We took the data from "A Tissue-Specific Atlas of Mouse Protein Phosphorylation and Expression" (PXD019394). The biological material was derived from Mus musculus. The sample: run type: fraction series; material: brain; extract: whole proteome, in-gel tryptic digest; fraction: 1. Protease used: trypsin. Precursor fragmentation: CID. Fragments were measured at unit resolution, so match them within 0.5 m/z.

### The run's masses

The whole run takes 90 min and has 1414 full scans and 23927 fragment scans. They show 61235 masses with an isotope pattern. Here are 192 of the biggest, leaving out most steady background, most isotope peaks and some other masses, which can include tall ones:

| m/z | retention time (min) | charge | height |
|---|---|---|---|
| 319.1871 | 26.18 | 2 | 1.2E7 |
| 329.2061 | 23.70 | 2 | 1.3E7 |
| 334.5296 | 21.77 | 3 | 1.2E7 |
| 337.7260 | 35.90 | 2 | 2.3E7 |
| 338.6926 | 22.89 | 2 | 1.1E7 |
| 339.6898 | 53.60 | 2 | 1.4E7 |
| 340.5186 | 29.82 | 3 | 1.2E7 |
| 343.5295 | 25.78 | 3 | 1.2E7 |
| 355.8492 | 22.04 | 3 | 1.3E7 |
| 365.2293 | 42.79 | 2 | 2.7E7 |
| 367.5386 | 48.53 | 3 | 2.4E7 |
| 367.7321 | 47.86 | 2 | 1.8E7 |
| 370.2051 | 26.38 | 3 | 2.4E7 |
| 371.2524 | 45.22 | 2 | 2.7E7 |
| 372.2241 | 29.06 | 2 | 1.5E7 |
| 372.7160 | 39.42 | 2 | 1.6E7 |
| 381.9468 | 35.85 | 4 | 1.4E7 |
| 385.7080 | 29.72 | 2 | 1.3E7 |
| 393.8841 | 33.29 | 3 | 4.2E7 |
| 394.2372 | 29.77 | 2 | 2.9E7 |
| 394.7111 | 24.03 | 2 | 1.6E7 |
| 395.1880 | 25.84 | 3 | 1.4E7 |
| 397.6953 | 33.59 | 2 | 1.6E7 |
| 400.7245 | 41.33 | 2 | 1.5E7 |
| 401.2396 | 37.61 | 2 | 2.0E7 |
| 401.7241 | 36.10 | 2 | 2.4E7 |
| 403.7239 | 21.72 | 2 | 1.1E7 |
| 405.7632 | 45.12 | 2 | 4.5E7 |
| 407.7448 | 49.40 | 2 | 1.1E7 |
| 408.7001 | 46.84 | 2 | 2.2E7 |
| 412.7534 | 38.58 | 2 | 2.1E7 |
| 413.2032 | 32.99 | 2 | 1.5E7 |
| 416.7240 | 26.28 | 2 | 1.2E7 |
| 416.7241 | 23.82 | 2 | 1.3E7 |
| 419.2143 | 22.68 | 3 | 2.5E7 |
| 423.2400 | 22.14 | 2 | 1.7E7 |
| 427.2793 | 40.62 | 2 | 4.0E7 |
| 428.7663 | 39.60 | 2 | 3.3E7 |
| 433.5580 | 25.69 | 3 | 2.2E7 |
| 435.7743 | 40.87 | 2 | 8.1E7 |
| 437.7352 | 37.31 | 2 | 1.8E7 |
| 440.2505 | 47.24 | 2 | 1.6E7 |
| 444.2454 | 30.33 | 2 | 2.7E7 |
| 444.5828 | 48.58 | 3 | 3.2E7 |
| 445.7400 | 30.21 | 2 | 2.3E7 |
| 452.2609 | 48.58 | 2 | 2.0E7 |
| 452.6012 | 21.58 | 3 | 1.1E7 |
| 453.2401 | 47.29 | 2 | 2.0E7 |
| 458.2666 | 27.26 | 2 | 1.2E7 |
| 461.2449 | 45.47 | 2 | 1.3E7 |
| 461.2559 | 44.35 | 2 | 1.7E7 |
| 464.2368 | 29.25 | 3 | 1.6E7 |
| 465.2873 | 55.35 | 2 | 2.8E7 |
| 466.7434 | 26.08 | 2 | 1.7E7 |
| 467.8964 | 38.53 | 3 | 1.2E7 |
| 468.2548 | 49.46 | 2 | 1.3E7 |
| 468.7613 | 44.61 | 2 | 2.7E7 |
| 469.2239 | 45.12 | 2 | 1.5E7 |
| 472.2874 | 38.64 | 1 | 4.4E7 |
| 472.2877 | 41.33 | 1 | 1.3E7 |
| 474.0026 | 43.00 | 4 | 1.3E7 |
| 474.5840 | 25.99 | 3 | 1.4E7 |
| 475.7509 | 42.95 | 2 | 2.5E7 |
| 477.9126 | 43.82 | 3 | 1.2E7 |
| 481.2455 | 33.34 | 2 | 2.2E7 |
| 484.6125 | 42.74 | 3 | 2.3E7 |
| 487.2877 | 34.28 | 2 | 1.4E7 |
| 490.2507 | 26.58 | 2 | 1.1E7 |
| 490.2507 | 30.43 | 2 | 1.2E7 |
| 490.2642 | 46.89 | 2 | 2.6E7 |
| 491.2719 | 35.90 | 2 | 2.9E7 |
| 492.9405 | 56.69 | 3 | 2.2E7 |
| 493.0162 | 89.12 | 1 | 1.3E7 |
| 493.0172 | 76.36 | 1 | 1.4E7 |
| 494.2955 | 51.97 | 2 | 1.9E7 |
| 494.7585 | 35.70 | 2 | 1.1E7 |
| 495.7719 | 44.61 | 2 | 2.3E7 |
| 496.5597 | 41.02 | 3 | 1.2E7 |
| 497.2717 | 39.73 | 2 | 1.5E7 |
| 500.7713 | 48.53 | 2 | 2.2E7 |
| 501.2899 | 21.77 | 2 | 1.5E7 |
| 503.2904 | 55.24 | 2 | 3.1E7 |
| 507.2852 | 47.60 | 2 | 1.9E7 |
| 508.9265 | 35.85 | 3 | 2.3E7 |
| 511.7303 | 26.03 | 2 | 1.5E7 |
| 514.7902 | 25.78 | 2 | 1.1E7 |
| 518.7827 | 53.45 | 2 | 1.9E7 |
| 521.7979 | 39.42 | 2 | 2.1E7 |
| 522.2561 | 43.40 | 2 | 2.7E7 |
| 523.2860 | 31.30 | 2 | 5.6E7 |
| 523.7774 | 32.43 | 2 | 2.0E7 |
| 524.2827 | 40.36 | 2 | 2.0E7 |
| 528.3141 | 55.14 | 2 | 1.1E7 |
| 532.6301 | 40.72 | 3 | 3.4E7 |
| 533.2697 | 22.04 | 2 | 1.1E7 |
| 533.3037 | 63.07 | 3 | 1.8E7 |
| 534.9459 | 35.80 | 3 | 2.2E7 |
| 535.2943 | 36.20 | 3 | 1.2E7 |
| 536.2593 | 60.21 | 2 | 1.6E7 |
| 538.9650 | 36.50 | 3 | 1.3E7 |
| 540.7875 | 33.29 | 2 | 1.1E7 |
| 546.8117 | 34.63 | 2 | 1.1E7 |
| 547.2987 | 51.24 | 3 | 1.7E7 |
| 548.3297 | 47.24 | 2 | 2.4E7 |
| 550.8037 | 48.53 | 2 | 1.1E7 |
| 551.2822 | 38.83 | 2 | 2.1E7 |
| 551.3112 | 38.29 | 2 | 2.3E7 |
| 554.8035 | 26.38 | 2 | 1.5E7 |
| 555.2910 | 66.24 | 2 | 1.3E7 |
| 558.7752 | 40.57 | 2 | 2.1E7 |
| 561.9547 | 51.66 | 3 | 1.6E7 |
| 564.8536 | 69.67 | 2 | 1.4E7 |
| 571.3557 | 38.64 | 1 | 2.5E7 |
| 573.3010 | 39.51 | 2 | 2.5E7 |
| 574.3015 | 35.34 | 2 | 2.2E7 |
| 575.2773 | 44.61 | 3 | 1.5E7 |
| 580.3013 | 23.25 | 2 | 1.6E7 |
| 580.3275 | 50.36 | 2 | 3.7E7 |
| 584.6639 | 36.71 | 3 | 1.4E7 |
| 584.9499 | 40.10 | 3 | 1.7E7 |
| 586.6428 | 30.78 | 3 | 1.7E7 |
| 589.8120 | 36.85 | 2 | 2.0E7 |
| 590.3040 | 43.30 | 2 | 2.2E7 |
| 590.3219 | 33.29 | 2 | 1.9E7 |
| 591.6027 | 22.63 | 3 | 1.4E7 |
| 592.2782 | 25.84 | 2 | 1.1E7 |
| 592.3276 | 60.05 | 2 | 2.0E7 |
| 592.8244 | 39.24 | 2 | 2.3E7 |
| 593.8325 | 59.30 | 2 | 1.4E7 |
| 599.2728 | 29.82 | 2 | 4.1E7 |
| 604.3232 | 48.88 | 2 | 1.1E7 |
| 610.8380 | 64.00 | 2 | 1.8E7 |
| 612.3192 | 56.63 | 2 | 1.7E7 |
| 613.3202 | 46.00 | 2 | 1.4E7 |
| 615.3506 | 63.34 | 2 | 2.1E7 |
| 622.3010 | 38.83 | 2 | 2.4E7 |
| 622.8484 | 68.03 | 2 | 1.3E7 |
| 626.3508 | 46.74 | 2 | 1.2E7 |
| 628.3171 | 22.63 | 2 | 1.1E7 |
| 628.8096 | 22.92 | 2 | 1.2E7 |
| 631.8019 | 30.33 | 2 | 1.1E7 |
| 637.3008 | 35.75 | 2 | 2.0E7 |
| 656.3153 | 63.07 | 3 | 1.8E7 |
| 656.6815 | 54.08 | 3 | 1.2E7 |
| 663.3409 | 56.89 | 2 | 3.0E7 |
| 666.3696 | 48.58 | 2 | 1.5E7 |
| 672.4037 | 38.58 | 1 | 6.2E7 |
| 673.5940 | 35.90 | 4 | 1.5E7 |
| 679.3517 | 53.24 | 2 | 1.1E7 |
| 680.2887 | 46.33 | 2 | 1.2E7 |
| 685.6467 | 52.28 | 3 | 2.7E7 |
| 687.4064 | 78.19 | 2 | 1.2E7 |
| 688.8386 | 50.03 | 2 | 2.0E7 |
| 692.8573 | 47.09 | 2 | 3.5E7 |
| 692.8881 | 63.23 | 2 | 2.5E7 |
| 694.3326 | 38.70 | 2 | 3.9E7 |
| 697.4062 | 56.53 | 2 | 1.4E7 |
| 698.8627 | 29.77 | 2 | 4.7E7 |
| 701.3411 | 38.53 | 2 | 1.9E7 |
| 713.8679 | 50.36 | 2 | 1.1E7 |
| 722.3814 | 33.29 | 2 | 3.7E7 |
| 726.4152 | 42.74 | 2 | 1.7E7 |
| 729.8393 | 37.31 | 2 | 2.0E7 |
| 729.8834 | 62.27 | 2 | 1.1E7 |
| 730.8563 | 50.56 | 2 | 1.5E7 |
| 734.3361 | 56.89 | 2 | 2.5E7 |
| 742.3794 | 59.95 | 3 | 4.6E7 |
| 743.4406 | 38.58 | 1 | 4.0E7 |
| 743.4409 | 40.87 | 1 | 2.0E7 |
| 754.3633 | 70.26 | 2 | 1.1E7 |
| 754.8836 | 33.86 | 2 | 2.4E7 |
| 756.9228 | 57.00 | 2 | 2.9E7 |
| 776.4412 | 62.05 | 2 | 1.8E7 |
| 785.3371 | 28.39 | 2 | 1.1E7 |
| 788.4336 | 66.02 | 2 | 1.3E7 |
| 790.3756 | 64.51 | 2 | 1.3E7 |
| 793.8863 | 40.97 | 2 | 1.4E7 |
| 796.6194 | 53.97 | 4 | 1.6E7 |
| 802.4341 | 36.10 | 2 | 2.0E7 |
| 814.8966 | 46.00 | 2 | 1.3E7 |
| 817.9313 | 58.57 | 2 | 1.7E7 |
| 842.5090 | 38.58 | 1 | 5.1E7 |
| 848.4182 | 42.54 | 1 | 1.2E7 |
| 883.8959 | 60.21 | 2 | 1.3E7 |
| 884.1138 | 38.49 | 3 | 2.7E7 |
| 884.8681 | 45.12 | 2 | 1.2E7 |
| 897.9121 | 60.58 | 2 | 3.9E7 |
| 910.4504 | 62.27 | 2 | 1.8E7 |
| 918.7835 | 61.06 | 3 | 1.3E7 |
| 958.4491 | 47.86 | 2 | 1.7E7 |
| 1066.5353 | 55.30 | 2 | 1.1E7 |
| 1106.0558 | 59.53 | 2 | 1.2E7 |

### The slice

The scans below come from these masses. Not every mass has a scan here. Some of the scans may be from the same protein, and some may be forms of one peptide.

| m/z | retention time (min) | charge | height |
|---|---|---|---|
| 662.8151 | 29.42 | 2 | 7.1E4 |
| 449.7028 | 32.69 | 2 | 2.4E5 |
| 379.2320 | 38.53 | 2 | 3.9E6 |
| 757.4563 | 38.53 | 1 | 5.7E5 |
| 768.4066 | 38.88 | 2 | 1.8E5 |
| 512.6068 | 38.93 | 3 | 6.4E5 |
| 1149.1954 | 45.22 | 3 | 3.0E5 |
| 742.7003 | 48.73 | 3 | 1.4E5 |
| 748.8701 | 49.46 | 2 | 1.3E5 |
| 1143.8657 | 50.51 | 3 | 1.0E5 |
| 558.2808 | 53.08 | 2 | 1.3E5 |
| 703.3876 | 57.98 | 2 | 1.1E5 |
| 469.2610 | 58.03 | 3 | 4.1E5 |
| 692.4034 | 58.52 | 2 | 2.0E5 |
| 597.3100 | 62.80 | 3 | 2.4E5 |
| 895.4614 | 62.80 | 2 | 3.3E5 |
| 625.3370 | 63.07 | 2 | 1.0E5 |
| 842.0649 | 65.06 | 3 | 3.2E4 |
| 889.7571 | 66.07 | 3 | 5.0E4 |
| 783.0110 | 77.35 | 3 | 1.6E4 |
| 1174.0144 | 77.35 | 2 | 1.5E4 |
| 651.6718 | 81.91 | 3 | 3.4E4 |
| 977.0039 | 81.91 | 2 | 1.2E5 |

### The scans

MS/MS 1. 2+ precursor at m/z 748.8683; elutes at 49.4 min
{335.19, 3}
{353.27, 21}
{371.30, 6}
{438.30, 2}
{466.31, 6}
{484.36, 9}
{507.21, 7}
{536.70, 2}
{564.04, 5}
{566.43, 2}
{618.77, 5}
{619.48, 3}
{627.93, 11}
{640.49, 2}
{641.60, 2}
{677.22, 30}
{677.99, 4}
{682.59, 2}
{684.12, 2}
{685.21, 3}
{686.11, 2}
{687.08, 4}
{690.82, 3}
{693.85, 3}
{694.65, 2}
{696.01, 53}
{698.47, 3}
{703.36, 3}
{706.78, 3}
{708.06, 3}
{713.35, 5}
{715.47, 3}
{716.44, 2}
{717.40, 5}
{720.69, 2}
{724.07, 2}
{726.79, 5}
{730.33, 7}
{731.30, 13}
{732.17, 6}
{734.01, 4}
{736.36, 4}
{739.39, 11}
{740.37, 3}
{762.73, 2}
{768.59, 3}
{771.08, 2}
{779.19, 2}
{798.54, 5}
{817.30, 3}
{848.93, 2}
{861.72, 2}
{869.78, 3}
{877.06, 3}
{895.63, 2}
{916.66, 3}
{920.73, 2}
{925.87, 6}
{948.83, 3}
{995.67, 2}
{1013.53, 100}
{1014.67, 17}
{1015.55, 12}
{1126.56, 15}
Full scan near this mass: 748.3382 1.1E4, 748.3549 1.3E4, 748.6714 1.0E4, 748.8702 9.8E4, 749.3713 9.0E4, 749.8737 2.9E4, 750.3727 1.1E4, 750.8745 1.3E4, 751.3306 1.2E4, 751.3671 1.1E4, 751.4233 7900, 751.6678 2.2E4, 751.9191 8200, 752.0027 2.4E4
Proposed peptide: ELQLPSM[Oxidation]SM[Oxidation]LTSK
Assignment confidence: 0.99
Close rivals: none
Ions assigned: 335.19 = y3+; 353.27 = b3-H2O+; 371.30 = b3+; 466.31 = b4-H2O+; 484.36 = b4+; 627.93 = y11++; 798.54 = b7-NH3+; 1013.53 = y9+; 1014.67 = y9+ isotope; 1126.56 = y10+

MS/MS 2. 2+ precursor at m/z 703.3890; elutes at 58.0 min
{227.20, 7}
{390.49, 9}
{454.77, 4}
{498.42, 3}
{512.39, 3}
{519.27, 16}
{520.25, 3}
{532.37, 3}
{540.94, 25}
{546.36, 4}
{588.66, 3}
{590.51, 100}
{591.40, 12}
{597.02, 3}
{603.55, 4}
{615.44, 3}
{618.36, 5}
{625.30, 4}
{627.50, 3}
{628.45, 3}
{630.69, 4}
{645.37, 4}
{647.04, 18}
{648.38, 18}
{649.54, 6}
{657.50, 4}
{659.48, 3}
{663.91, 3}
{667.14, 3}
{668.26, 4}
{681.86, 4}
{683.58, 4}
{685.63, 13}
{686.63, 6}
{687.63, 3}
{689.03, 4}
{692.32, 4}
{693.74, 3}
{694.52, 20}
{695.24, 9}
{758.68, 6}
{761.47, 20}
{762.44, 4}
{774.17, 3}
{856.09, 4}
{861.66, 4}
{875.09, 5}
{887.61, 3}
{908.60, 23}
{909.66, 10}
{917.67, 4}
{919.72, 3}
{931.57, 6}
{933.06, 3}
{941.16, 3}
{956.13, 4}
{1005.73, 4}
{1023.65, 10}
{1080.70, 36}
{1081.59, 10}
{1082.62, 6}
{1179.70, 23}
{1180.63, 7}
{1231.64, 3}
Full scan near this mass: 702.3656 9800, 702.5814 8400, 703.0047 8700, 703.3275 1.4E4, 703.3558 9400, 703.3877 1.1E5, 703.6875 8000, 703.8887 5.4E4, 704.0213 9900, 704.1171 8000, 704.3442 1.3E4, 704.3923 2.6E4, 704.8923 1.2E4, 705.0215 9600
Proposed peptide: LLVGDFIEESKR
Assignment confidence: 0.99
Close rivals: none
Ions assigned: 227.20 = b2+; 390.49 = y3+; 498.42 = b5+; 512.39 = y8++; 519.27 = y4+; 520.25 = y4+ isotope; 540.94 = y9++; 590.51 = y10++; 627.50 = b6-H2O+; 645.37 = b6+; 647.04 = y11++; 648.38 = y5+; 649.54 = y5+ isotope; 694.52 = prec-H2O++; 758.68 = b7+; 761.47 = y6+; 762.44 = y6+ isotope; 887.61 = b8+; 908.60 = y7+; 909.66 = y7+ isotope; 1005.73 = y8-H2O+; 1023.65 = y8+; 1080.70 = y9+; 1081.59 = y9+ isotope; 1179.70 = y10+; 1180.63 = y10+ isotope; 1231.64 = b11+

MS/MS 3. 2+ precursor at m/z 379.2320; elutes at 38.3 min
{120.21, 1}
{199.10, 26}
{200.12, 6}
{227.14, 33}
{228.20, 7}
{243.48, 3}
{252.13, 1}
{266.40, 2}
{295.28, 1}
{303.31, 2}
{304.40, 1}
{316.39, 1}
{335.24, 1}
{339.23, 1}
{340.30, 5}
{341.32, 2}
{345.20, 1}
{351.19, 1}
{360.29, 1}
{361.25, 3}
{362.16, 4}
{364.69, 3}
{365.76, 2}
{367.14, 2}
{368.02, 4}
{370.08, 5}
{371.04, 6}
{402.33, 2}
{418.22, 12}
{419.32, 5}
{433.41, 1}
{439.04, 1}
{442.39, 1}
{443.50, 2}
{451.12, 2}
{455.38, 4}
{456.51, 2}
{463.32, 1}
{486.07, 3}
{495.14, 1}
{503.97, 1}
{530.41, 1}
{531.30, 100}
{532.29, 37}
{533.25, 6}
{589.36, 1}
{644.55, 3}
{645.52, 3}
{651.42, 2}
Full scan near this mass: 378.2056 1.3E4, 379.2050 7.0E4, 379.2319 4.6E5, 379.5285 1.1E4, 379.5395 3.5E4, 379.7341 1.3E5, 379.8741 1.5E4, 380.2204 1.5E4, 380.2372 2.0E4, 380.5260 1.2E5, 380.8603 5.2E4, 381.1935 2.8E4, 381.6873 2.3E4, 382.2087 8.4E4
Proposed peptide: LLLN[Deamidated]GAR
Assignment confidence: 0.95
Close rivals: none
Ions assigned: 199.10 = a2+; 227.14 = b2+; 303.31 = y3+; 340.30 = b3+; 418.22 = y4+; 455.38 = b4+; 531.30 = y5+; 532.29 = y5+ isotope; 644.55 = y6+

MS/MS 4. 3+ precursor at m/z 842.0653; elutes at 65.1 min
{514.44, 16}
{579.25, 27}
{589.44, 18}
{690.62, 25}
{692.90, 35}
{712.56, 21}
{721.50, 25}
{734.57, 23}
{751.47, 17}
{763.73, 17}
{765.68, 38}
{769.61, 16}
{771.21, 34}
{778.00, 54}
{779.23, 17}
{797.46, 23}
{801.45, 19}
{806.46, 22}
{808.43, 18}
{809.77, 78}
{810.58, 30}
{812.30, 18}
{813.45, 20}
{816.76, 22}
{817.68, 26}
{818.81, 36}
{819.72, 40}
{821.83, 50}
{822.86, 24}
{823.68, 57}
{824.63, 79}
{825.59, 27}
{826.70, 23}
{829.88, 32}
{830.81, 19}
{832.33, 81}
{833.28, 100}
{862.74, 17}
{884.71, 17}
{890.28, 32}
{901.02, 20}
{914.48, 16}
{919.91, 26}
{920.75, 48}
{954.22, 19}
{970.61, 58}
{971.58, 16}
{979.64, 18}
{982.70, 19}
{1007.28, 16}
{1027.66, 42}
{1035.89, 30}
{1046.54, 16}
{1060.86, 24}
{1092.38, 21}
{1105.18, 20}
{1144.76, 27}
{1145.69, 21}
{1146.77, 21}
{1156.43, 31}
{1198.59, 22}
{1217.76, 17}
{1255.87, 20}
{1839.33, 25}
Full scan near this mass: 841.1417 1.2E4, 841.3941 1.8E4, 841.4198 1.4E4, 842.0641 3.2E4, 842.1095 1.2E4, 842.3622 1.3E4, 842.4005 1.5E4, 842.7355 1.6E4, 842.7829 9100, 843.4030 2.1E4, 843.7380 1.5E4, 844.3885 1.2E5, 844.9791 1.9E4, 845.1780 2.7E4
Proposed peptide: LPSAHTC[Carbamidomethyl]FNQLDLPAYESFE[Carbamidomethyl]K
Assignment confidence: 0.15
Close rivals: [Carbamidomethyl]-LPSAHTC[Carbamidomethyl]FNQLDLPAYESFEK (0.10); LPSAHTC[Carbamidomethyl]FNQLD[Carbamidomethyl]LPAYESFEK (0.05); LPSAHTC[Carbamidomethyl]FNQLDLPAYE[Carbamidomethyl]SFEK (0.05); none of these (0.65)
Localization is not certain.
Ions assigned, taking the likeliest candidate: 514.44 = y8++; 579.25 = b10++ or a6+; 589.44 = b6-H2O+; 692.90 = b12++; 824.63 = b15-H2O++; 833.28 = b15++; 914.48 = b8+; 970.61 = b17-H2O++; 979.64 = b17++; 1027.66 = y8+; 1105.18 = y18-H2O++; 1156.43 = b10+

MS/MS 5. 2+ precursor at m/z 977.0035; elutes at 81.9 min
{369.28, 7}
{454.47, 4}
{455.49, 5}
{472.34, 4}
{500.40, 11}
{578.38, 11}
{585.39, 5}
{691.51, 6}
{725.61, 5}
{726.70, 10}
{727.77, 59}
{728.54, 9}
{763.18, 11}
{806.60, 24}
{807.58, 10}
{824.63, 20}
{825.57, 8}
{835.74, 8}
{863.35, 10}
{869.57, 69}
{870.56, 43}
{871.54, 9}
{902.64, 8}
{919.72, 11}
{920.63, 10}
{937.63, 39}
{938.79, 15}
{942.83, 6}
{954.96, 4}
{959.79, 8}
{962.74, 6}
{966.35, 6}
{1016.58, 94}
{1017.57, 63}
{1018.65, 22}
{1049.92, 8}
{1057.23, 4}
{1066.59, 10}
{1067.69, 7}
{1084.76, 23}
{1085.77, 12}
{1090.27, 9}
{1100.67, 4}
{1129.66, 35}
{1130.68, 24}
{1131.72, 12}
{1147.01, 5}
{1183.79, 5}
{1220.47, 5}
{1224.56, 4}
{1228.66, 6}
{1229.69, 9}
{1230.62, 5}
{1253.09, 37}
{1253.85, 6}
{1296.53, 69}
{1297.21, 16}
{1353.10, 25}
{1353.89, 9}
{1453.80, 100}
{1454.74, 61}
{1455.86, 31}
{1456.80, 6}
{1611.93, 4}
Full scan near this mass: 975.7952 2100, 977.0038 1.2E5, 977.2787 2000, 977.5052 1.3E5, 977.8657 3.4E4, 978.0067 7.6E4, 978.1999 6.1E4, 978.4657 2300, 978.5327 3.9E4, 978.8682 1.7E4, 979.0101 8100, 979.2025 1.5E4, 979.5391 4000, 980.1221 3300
Proposed peptide: LDISAPQVIFPDDFTFK
Assignment confidence: 0.99
Close rivals: none
Ions assigned: 472.34 = a5+; 500.40 = b5+; 725.61 = b7+; 727.77 = y12++; 763.18 = y13++; 806.60 = y14++ or b8-H2O+; 824.63 = b8+; 825.57 = b8+ isotope; 863.35 = y15++; 869.57 = y7+; 870.56 = y7+ isotope; 919.72 = b9-H2O+; 937.63 = b9+; 938.79 = b9+ isotope; 1016.58 = y8+; 1017.57 = y8+ isotope; 1084.76 = b10+; 1085.77 = b10+ isotope; 1129.66 = y9+; 1130.68 = y9+ isotope; 1228.66 = y10+; 1453.80 = y12+; 1454.74 = y12+ isotope; 1611.93 = y14+

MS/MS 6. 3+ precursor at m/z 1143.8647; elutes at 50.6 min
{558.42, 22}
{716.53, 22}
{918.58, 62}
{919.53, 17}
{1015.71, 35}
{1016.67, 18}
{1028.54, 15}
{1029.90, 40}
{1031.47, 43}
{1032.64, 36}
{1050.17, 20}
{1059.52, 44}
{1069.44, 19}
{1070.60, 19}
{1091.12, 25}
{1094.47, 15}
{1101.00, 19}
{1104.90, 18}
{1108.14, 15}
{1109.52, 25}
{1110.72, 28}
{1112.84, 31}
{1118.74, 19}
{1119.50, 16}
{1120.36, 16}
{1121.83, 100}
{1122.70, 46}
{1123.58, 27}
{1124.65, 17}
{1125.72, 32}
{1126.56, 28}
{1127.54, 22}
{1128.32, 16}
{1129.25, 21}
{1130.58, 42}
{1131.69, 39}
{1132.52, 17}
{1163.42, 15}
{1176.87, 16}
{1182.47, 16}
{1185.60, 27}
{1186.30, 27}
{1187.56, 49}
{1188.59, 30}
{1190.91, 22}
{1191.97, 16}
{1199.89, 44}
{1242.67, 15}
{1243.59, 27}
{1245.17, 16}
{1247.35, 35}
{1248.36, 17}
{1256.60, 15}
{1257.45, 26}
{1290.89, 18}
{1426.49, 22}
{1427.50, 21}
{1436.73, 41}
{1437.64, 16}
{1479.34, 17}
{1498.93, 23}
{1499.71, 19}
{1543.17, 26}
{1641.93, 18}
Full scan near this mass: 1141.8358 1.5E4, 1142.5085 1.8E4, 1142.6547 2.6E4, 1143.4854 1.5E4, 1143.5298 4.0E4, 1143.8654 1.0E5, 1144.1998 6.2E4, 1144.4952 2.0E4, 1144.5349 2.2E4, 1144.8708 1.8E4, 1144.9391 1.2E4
Proposed peptide: REESPMDVDQPSPSAQDTQSIVISDGTPQGEK isolated at M+1
Assignment confidence: 0.40
Close rivals: REESPMDVDQPSPSAQ[Deamidated]DTQSIVISDGTPQGEK (0.20); REESPMDVDQPSPSAQDTQ[Deamidated]SIVISDGTPQGEK (0.20); none of these (0.20)
Ions assigned, taking the likeliest candidate: 558.42 = y5+; 716.53 = y7+; 918.58 = y9+; 919.53 = y9+ isotope; 1029.90 = y20++; 1031.47 = y10+; 1050.17 = b19++; 1059.52 = b9+; 1121.83 = y22++; 1130.58 = y11+; 1185.60 = y23++; 1187.56 = b10+; 1188.59 = b10+ isotope; 1199.89 = b22++; 1243.59 = y12+; 1247.35 = b23-H2O++; 1641.93 = b31++

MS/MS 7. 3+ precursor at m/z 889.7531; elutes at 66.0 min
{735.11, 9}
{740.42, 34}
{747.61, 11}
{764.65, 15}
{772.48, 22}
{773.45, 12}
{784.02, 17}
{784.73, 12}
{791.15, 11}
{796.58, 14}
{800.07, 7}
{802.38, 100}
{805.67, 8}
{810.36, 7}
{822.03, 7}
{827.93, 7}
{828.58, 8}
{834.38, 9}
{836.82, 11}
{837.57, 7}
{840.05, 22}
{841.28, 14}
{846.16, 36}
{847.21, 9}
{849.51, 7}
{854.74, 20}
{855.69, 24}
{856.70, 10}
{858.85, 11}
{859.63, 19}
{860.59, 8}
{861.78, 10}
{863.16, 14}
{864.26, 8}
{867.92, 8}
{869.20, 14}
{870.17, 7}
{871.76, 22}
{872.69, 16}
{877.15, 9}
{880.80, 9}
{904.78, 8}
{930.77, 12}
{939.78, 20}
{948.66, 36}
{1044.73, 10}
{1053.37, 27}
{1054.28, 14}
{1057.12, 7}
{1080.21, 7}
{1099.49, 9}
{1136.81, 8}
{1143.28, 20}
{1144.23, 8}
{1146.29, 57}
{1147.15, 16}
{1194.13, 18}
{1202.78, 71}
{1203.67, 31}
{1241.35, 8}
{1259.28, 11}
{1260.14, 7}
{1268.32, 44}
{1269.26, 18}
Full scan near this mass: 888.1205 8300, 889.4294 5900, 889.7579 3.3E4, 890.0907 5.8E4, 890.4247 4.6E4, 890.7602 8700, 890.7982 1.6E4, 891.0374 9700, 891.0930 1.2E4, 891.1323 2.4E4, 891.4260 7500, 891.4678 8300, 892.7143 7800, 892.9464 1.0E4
Proposed peptide: SVPVSSGGEGETSPHSLEASPLGQLMN
Assignment confidence: 0.99
Close rivals: none
Ions assigned: 747.61 = y14++; 772.48 = y7+; 773.45 = y7+ isotope; 791.15 = y15++; 859.63 = y8+; 860.59 = y8+ isotope; 948.66 = b20++; 1099.49 = y22++; 1143.28 = y23++; 1146.29 = b24++; 1202.78 = b25++; 1241.35 = y25++; 1268.32 = b26++

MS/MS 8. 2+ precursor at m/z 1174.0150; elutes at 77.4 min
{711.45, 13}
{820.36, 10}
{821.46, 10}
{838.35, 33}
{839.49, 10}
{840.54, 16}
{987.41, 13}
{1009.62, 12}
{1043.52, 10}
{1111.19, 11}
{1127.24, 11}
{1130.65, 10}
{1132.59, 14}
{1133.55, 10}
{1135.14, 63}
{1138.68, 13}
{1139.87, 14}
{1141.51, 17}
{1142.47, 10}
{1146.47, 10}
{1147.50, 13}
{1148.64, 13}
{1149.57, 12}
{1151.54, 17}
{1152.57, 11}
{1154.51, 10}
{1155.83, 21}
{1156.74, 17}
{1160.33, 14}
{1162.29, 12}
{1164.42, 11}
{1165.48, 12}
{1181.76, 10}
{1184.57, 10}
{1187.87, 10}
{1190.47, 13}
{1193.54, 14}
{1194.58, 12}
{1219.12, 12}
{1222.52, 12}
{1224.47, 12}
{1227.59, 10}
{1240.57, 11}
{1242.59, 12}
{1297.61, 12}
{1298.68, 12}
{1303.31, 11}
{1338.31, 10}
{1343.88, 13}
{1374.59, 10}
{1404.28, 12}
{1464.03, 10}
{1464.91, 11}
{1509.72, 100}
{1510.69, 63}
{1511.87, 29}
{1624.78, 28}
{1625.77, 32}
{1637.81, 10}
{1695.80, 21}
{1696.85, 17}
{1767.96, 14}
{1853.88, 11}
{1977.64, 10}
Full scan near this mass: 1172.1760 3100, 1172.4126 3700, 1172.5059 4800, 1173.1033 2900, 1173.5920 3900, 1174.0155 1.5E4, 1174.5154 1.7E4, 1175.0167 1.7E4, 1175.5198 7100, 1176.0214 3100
Proposed peptide: SDQYSAADPDNPVFEMLYER
Assignment confidence: 0.99
Close rivals: none
Ions assigned: 711.45 = y5+; 820.36 = b8-H2O+; 838.35 = b8+; 839.49 = b8+ isotope; 840.54 = y6+; 987.41 = y7+; 1130.65 = y19++; 1146.47 = b11-H2O+; 1147.50 = b11-NH3+; 1164.42 = b11+; 1297.61 = y10+; 1298.68 = y10+ isotope; 1509.72 = y12+; 1510.69 = y12+ isotope; 1624.78 = y13+; 1625.77 = y13+ isotope; 1695.80 = y14+; 1696.85 = y14+ isotope; 1853.88 = y16+

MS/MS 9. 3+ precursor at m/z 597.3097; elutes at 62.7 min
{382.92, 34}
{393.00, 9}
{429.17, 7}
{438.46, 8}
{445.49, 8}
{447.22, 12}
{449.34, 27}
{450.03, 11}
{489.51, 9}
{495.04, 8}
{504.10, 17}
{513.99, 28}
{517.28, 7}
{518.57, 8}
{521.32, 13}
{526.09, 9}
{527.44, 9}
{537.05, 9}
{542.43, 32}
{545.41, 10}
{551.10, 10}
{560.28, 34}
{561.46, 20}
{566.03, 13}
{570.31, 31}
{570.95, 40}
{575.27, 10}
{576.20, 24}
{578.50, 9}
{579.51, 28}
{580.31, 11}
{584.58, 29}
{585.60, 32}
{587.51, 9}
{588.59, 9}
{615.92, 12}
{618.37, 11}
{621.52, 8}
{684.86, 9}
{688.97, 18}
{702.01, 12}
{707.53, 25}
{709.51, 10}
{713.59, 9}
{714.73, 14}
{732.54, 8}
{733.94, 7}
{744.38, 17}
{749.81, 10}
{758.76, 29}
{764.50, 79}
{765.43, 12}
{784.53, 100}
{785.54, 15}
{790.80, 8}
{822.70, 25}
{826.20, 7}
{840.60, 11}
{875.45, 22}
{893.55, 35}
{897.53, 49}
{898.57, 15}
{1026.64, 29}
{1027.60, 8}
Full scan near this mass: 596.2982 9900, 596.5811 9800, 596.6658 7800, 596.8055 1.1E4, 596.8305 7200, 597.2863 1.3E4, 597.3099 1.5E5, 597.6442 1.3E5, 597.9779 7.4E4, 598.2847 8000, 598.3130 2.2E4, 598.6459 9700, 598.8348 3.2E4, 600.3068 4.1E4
Proposed peptide: VPLQGFAALEGM[Oxidation]N[Deamidated]GIQK
Assignment confidence: 0.95
Close rivals: none
Ions assigned: 382.92 = y7++; 393.00 = b8++; 438.46 = b4+ or y8-H2O++; 445.49 = y4+; 447.22 = y8++; 449.34 = b9++; 495.04 = y9-H2O++; 504.10 = y9++; 513.99 = b10++; 542.43 = b11++ or y5-H2O+; 560.28 = y5+; 615.92 = b12++; 702.01 = b14++; 707.53 = y6+; 713.59 = b7+; 758.76 = b15++; 764.50 = y7+; 765.43 = y7+ isotope; 784.53 = b8+; 785.54 = b8+ isotope; 822.70 = b16++; 893.55 = y8+; 897.53 = b9+; 898.57 = b9+ isotope; 1026.64 = b10+; 1027.60 = b10+ isotope

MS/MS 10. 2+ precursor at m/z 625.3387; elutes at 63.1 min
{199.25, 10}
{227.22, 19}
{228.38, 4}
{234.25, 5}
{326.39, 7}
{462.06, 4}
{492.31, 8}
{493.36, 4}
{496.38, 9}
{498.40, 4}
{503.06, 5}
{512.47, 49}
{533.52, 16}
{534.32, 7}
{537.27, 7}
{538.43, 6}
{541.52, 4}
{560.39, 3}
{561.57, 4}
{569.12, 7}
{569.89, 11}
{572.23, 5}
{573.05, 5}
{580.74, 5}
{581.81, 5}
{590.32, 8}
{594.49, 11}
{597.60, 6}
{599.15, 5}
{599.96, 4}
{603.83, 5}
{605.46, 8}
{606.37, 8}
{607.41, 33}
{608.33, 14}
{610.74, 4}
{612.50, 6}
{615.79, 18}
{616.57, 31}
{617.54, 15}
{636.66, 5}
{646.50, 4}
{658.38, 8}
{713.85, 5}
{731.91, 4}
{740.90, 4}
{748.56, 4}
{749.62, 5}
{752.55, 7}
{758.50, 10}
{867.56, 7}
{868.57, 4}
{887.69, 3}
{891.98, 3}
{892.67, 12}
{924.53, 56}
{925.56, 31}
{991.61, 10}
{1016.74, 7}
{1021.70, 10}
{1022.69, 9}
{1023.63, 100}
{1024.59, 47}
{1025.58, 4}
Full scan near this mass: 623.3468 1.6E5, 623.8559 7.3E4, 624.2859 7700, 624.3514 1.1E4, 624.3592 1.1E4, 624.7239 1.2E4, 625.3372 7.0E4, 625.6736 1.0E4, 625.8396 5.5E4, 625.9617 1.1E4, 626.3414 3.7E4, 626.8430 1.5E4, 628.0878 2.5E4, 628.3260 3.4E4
Relative to scan 2, this peptide measures about 156.10 Da lighter. The peaks in common include scan 2's b2+, b5+, b7+ and b8+. Moved by the same mass: scan 2's y3+ to 234.25 (y2+ here), y5+ to 492.31 (y4+ here), y6+ to 605.46 (y5+ here), y7+ to 752.55 (y6+ here), y8+ to 867.56 (y7+ here).
Proposed peptide: LLVGDFIEESK
Assignment confidence: 0.99
Close rivals: none
Ions assigned: 199.25 = a2+; 227.22 = b2+; 234.25 = y2+; 326.39 = b3+; 492.31 = y4+; 498.40 = b5+; 512.47 = y9++; 605.46 = y5+; 616.57 = prec-H2O++; 752.55 = y6+; 758.50 = b7+; 867.56 = y7+; 868.57 = y7+ isotope; 887.69 = b8+; 924.53 = y8+; 925.56 = y8+ isotope; 1016.74 = b9+; 1023.63 = y9+; 1024.59 = y9+ isotope

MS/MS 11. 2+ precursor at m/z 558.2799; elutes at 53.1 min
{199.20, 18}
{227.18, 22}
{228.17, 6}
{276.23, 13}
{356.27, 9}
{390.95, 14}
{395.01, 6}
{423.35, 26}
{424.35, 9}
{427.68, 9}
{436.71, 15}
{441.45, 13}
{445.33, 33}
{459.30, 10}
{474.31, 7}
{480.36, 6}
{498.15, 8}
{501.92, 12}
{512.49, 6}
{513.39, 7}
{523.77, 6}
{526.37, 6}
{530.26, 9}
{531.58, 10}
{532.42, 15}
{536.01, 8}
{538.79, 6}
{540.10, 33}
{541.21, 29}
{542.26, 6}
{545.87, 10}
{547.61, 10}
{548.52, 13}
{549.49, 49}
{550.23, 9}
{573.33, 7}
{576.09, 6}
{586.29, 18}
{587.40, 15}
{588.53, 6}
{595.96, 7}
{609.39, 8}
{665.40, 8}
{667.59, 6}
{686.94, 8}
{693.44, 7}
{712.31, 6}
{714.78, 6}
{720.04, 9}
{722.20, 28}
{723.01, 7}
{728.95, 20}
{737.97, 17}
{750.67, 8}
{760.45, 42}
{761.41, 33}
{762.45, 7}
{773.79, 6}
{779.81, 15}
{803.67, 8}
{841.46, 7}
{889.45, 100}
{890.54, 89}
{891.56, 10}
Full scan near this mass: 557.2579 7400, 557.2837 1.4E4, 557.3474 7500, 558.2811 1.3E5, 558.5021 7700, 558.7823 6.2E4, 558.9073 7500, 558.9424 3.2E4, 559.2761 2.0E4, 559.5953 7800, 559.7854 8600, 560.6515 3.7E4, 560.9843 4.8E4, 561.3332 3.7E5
Proposed peptide: LLEC[Propionamide]YFTR
Assignment confidence: 0.90
Close rivals: none
Ions assigned: 199.20 = a2+; 227.18 = b2+; 276.23 = y2+; 356.27 = b3+; 423.35 = y3+; 424.35 = y3+ isotope; 445.33 = y6++; 501.92 = y7++; 530.26 = b4+; 549.49 = prec-H2O++; 586.29 = y4+; 665.40 = a5+; 693.44 = b5+; 760.45 = y5+; 889.45 = y6+

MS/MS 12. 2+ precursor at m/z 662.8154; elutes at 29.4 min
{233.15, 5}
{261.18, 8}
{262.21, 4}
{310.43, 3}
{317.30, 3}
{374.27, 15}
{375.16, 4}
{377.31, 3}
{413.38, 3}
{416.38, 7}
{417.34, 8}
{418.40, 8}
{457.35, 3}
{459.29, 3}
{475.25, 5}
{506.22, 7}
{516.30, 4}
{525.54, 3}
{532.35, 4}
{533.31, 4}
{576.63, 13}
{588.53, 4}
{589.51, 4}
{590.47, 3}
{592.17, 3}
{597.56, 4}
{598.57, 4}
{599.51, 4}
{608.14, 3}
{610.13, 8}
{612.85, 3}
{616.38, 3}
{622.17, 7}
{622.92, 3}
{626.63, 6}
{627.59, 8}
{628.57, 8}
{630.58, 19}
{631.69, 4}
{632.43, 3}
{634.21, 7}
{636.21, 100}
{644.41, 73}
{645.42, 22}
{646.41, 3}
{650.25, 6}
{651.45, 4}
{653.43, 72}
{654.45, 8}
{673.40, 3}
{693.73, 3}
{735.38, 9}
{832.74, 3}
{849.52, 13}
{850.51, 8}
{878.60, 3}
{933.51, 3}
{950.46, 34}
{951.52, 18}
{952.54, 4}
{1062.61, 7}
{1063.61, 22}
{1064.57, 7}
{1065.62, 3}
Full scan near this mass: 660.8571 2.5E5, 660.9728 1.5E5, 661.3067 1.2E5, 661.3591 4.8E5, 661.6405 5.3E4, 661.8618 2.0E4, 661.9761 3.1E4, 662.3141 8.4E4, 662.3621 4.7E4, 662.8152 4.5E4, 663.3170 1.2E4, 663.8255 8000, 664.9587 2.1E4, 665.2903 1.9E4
Proposed peptide: M[Oxidation]LLTNTQEDSR isolated at M+1
Assignment confidence: 0.99
Close rivals: none
Ions assigned: 233.15 = a2+; 261.18 = b2+; 262.21 = y2+; 374.27 = b3+; 375.16 = b3+ isotope; 377.31 = y3+; 457.35 = b4-H2O+; 475.25 = b4+; 506.22 = y4+; 532.35 = y9++; 616.38 = y5-H2O+; 653.43 = prec-H2O++; 673.40 = b6-NH3+; 735.38 = y6+; 849.52 = y7+; 850.51 = y7+ isotope; 933.51 = y8-NH3+; 950.46 = y8+; 951.52 = y8+ isotope; 1062.61 = b9+; 1063.61 = y9+; 1064.57 = y9+ isotope

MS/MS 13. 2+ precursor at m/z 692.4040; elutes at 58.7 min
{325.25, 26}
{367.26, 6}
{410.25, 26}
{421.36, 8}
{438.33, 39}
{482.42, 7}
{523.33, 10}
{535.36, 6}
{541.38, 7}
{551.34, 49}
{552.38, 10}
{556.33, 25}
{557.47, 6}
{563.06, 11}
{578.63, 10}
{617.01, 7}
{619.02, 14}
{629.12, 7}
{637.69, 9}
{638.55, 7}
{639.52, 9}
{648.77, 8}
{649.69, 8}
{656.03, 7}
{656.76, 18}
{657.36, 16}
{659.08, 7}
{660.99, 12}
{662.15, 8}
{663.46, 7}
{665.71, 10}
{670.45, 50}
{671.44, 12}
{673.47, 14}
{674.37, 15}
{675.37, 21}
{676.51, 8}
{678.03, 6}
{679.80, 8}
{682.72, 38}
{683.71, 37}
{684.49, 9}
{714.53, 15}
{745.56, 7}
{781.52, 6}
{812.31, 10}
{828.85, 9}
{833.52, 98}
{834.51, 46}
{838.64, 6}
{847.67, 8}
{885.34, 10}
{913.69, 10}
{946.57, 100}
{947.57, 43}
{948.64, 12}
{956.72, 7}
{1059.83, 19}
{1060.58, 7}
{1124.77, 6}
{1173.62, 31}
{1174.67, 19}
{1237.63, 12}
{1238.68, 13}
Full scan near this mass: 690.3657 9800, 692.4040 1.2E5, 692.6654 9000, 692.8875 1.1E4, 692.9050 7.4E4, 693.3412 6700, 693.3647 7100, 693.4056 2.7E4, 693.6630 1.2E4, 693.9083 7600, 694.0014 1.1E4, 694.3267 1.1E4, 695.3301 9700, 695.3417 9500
Proposed peptide: PLNIIYNPQAIK
Assignment confidence: 0.99
Close rivals: none
Ions assigned: 325.25 = b3+; 410.25 = a4+; 421.36 = b4-NH3+; 438.33 = b4+; 523.33 = a5+; 551.34 = b5+; 552.38 = b5+ isotope; 556.33 = y5+; 557.47 = y5+ isotope; 670.45 = y6+; 671.44 = y6+ isotope; 714.53 = b6+; 833.52 = y7+; 834.51 = y7+ isotope; 946.57 = y8+; 947.57 = y8+ isotope; 1124.77 = b10+; 1173.62 = y10+; 1174.67 = y10+ isotope; 1237.63 = b11+

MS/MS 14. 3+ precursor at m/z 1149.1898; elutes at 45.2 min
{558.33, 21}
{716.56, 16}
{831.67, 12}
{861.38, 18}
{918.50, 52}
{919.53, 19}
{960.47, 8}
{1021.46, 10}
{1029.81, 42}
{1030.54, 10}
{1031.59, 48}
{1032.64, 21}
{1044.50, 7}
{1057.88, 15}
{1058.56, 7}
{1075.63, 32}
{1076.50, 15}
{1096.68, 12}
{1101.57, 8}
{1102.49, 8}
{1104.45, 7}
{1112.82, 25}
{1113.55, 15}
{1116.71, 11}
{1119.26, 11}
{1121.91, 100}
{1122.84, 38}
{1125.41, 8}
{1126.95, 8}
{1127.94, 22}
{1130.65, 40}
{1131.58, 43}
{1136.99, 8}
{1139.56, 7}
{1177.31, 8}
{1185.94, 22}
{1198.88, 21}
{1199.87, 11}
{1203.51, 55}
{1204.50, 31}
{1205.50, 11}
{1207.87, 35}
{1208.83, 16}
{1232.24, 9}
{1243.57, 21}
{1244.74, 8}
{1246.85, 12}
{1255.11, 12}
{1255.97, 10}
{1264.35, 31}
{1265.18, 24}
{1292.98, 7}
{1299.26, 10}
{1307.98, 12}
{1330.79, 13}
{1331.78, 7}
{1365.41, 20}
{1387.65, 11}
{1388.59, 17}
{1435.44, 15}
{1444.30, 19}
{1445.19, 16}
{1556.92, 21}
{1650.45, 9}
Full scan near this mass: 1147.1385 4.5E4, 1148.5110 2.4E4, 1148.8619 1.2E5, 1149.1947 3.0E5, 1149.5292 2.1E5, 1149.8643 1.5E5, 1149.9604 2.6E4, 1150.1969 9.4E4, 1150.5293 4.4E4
Proposed peptide: REESPM[Oxidation]DVDQPSPSAQ[Deamidated]DTQSIVISDGTPQGEK
Assignment confidence: 0.30
Close rivals: REESPM[Oxidation]DVDQPSPSAQDTQ[Deamidated]SIVISDGTPQGEK (0.30); REESPM[Oxidation]DVDQ[Deamidated]PSPSAQDTQSIVISDGTPQGEK (0.10); none of these (0.30)
Localization is not certain.
Ions assigned, taking the likeliest candidate: 558.33 = y5+; 716.56 = y7+; 861.38 = b7+; 918.50 = y9+; 919.53 = y9+ isotope; 960.47 = b8+; 1029.81 = y20++; 1031.59 = y10+; 1032.64 = y10+ isotope; 1075.63 = b9+; 1076.50 = b9+ isotope; 1121.91 = y22++; 1130.65 = y11+; 1177.31 = y23-H2O++; 1203.51 = b10+; 1204.50 = b10+ isotope; 1207.87 = b22++; 1243.57 = y24++ or y12+; 1264.35 = b23++; 1292.98 = y25++; 1299.26 = b24-H2O++; 1330.79 = y13+; 1331.78 = y13+ isotope; 1387.65 = b12+; 1650.45 = b31++

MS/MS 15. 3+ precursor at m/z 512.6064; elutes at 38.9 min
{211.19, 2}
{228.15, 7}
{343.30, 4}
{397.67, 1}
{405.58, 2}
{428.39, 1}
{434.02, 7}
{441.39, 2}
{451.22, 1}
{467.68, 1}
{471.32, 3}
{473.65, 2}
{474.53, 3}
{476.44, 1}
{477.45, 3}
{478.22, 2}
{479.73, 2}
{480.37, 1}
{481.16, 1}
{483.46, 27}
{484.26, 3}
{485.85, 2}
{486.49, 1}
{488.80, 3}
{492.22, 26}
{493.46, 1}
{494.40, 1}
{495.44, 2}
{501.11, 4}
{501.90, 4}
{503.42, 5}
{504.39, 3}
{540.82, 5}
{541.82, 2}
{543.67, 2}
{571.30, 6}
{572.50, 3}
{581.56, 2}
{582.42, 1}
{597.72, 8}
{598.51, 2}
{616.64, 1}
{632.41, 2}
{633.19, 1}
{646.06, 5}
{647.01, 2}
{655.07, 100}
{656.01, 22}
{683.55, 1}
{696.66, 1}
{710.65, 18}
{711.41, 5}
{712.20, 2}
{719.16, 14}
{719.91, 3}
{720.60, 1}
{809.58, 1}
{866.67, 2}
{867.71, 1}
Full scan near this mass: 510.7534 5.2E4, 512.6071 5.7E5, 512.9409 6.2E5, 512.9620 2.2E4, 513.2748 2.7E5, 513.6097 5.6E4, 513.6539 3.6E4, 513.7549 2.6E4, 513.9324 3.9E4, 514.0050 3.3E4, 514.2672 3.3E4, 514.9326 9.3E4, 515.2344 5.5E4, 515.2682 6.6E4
Proposed peptide: VQDIDVGPTHVVEK
Assignment confidence: 0.99
Close rivals: none
Ions assigned: 211.19 = b2-NH3+; 228.15 = b2+; 343.30 = b3+; 405.58 = y7++; 434.02 = y8++; 483.46 = y9++; 540.82 = y10++; 571.30 = b5+; 581.56 = b11++; 655.07 = y12++; 719.16 = y13++

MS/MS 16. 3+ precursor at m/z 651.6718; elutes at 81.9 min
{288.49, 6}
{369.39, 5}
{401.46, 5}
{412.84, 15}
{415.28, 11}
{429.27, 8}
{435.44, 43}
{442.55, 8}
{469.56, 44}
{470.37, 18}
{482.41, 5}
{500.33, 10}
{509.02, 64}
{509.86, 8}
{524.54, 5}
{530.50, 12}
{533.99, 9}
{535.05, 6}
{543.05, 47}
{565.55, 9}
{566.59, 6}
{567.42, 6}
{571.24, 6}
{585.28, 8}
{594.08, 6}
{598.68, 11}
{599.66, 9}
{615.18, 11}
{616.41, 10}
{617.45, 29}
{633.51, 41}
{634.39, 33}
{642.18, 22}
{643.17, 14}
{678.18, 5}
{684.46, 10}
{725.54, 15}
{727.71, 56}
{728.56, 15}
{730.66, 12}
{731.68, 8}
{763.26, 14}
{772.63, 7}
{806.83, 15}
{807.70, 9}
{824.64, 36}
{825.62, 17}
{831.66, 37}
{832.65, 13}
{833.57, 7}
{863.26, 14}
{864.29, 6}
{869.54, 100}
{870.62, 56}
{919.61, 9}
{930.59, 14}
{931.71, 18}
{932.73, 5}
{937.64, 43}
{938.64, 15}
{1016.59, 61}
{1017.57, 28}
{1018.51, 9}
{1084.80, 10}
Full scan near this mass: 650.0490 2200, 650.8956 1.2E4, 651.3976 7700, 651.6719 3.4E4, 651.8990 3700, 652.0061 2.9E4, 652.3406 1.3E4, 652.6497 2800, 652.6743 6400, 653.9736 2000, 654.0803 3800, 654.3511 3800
Same neutral mass as scan 5, at another charge and at about the same time. Recurring here: scan 5's b8+, b9+, b10+, y7+, y8+, y12++, y13++ and y15++.
Proposed peptide: LDISAPQVIFPDDFTFK
Assignment confidence: 0.99
Close rivals: none
Ions assigned: 412.84 = b8++; 429.27 = b4+; 435.44 = y7++; 469.56 = b9++; 482.41 = b5-H2O+; 500.33 = b5+; 509.02 = y8++; 524.54 = y4-H2O+; 533.99 = b10-H2O++; 543.05 = b10++; 565.55 = y9++; 615.18 = y10++; 725.54 = b7+; 727.71 = y12++; 763.26 = y13++; 806.83 = y14++; 824.64 = b8+; 825.62 = b8+ isotope; 863.26 = y15++; 869.54 = y7+; 870.62 = y7+ isotope; 919.61 = b9-H2O+; 937.64 = b9+; 938.64 = b9+ isotope; 1016.59 = y8+; 1017.57 = y8+ isotope; 1084.80 = b10+

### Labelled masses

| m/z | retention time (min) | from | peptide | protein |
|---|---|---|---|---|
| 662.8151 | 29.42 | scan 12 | M[Oxidation]LLTNTQEDSR isolated at M+1 | Vps13d |
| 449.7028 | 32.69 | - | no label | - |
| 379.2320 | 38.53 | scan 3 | LLLN[Deamidated]GAR | Huwe1 |
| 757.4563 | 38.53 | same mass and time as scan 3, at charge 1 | LLLN[Deamidated]GAR | Huwe1 |
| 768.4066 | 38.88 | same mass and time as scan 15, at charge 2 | VQDIDVGPTHVVEK | Vps13d |
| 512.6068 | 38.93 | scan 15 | VQDIDVGPTHVVEK | Vps13d |
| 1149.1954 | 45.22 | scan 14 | REESPM[Oxidation]DVDQPSPSAQ[Deamidated]DTQSIVISDGTPQGEK (only a guess) | Huwe1, if the peptide is right |
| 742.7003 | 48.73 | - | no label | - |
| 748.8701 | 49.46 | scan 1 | ELQLPSM[Oxidation]SM[Oxidation]LTSK | Huwe1 |
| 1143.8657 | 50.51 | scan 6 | REESPMDVDQPSPSAQDTQSIVISDGTPQGEK isolated at M+1 (modification uncertain) | Huwe1 |
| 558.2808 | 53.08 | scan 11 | LLEC[Propionamide]YFTR | Huwe1 |
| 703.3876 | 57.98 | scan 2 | LLVGDFIEESKR | Vps13d |
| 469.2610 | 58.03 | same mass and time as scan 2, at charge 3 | LLVGDFIEESKR | Vps13d |
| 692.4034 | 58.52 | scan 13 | PLNIIYNPQAIK | Vps13d |
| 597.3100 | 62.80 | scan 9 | VPLQGFAALEGM[Oxidation]N[Deamidated]GIQK | Huwe1 |
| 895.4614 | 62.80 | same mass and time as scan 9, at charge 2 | VPLQGFAALEGM[Oxidation]N[Deamidated]GIQK | Huwe1 |
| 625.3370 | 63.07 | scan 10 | LLVGDFIEESK | Vps13d |
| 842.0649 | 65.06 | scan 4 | LPSAHTC[Carbamidomethyl]FNQLDLPAYESFE[Carbamidomethyl]K (only a guess) | Huwe1, if the peptide is right |
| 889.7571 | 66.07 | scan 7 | SVPVSSGGEGETSPHSLEASPLGQLMN | Huwe1 |
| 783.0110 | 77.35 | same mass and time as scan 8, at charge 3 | SDQYSAADPDNPVFEMLYER | Vps13d |
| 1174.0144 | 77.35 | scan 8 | SDQYSAADPDNPVFEMLYER | Vps13d |
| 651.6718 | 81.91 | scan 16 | LDISAPQVIFPDDFTFK | Vps13d |
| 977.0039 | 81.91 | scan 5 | LDISAPQVIFPDDFTFK | Vps13d |

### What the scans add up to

- Scans 1, 3, 6, 7, 9 and 11: 6 peptides of E3 ubiquitin-protein ligase HUWE1 (Huwe1, Q7TMY8). These scans cover residues 3411-3437, 3623-3629, 3705-3717, 3807-3838, 4126-4133 and 4309-4325 of its 4377 residues. Scans 4 and 14 may belong here too.
- Scans 2, 5, 8, 10, 12, 13, 15 and 16: 7 peptides of Vacuolar protein sorting 13D (Vps13d, B1ART2). These scans cover residues 597-616, 633-644, 696-707, 712-728, 740-750 and 839-852 of its 4390 residues.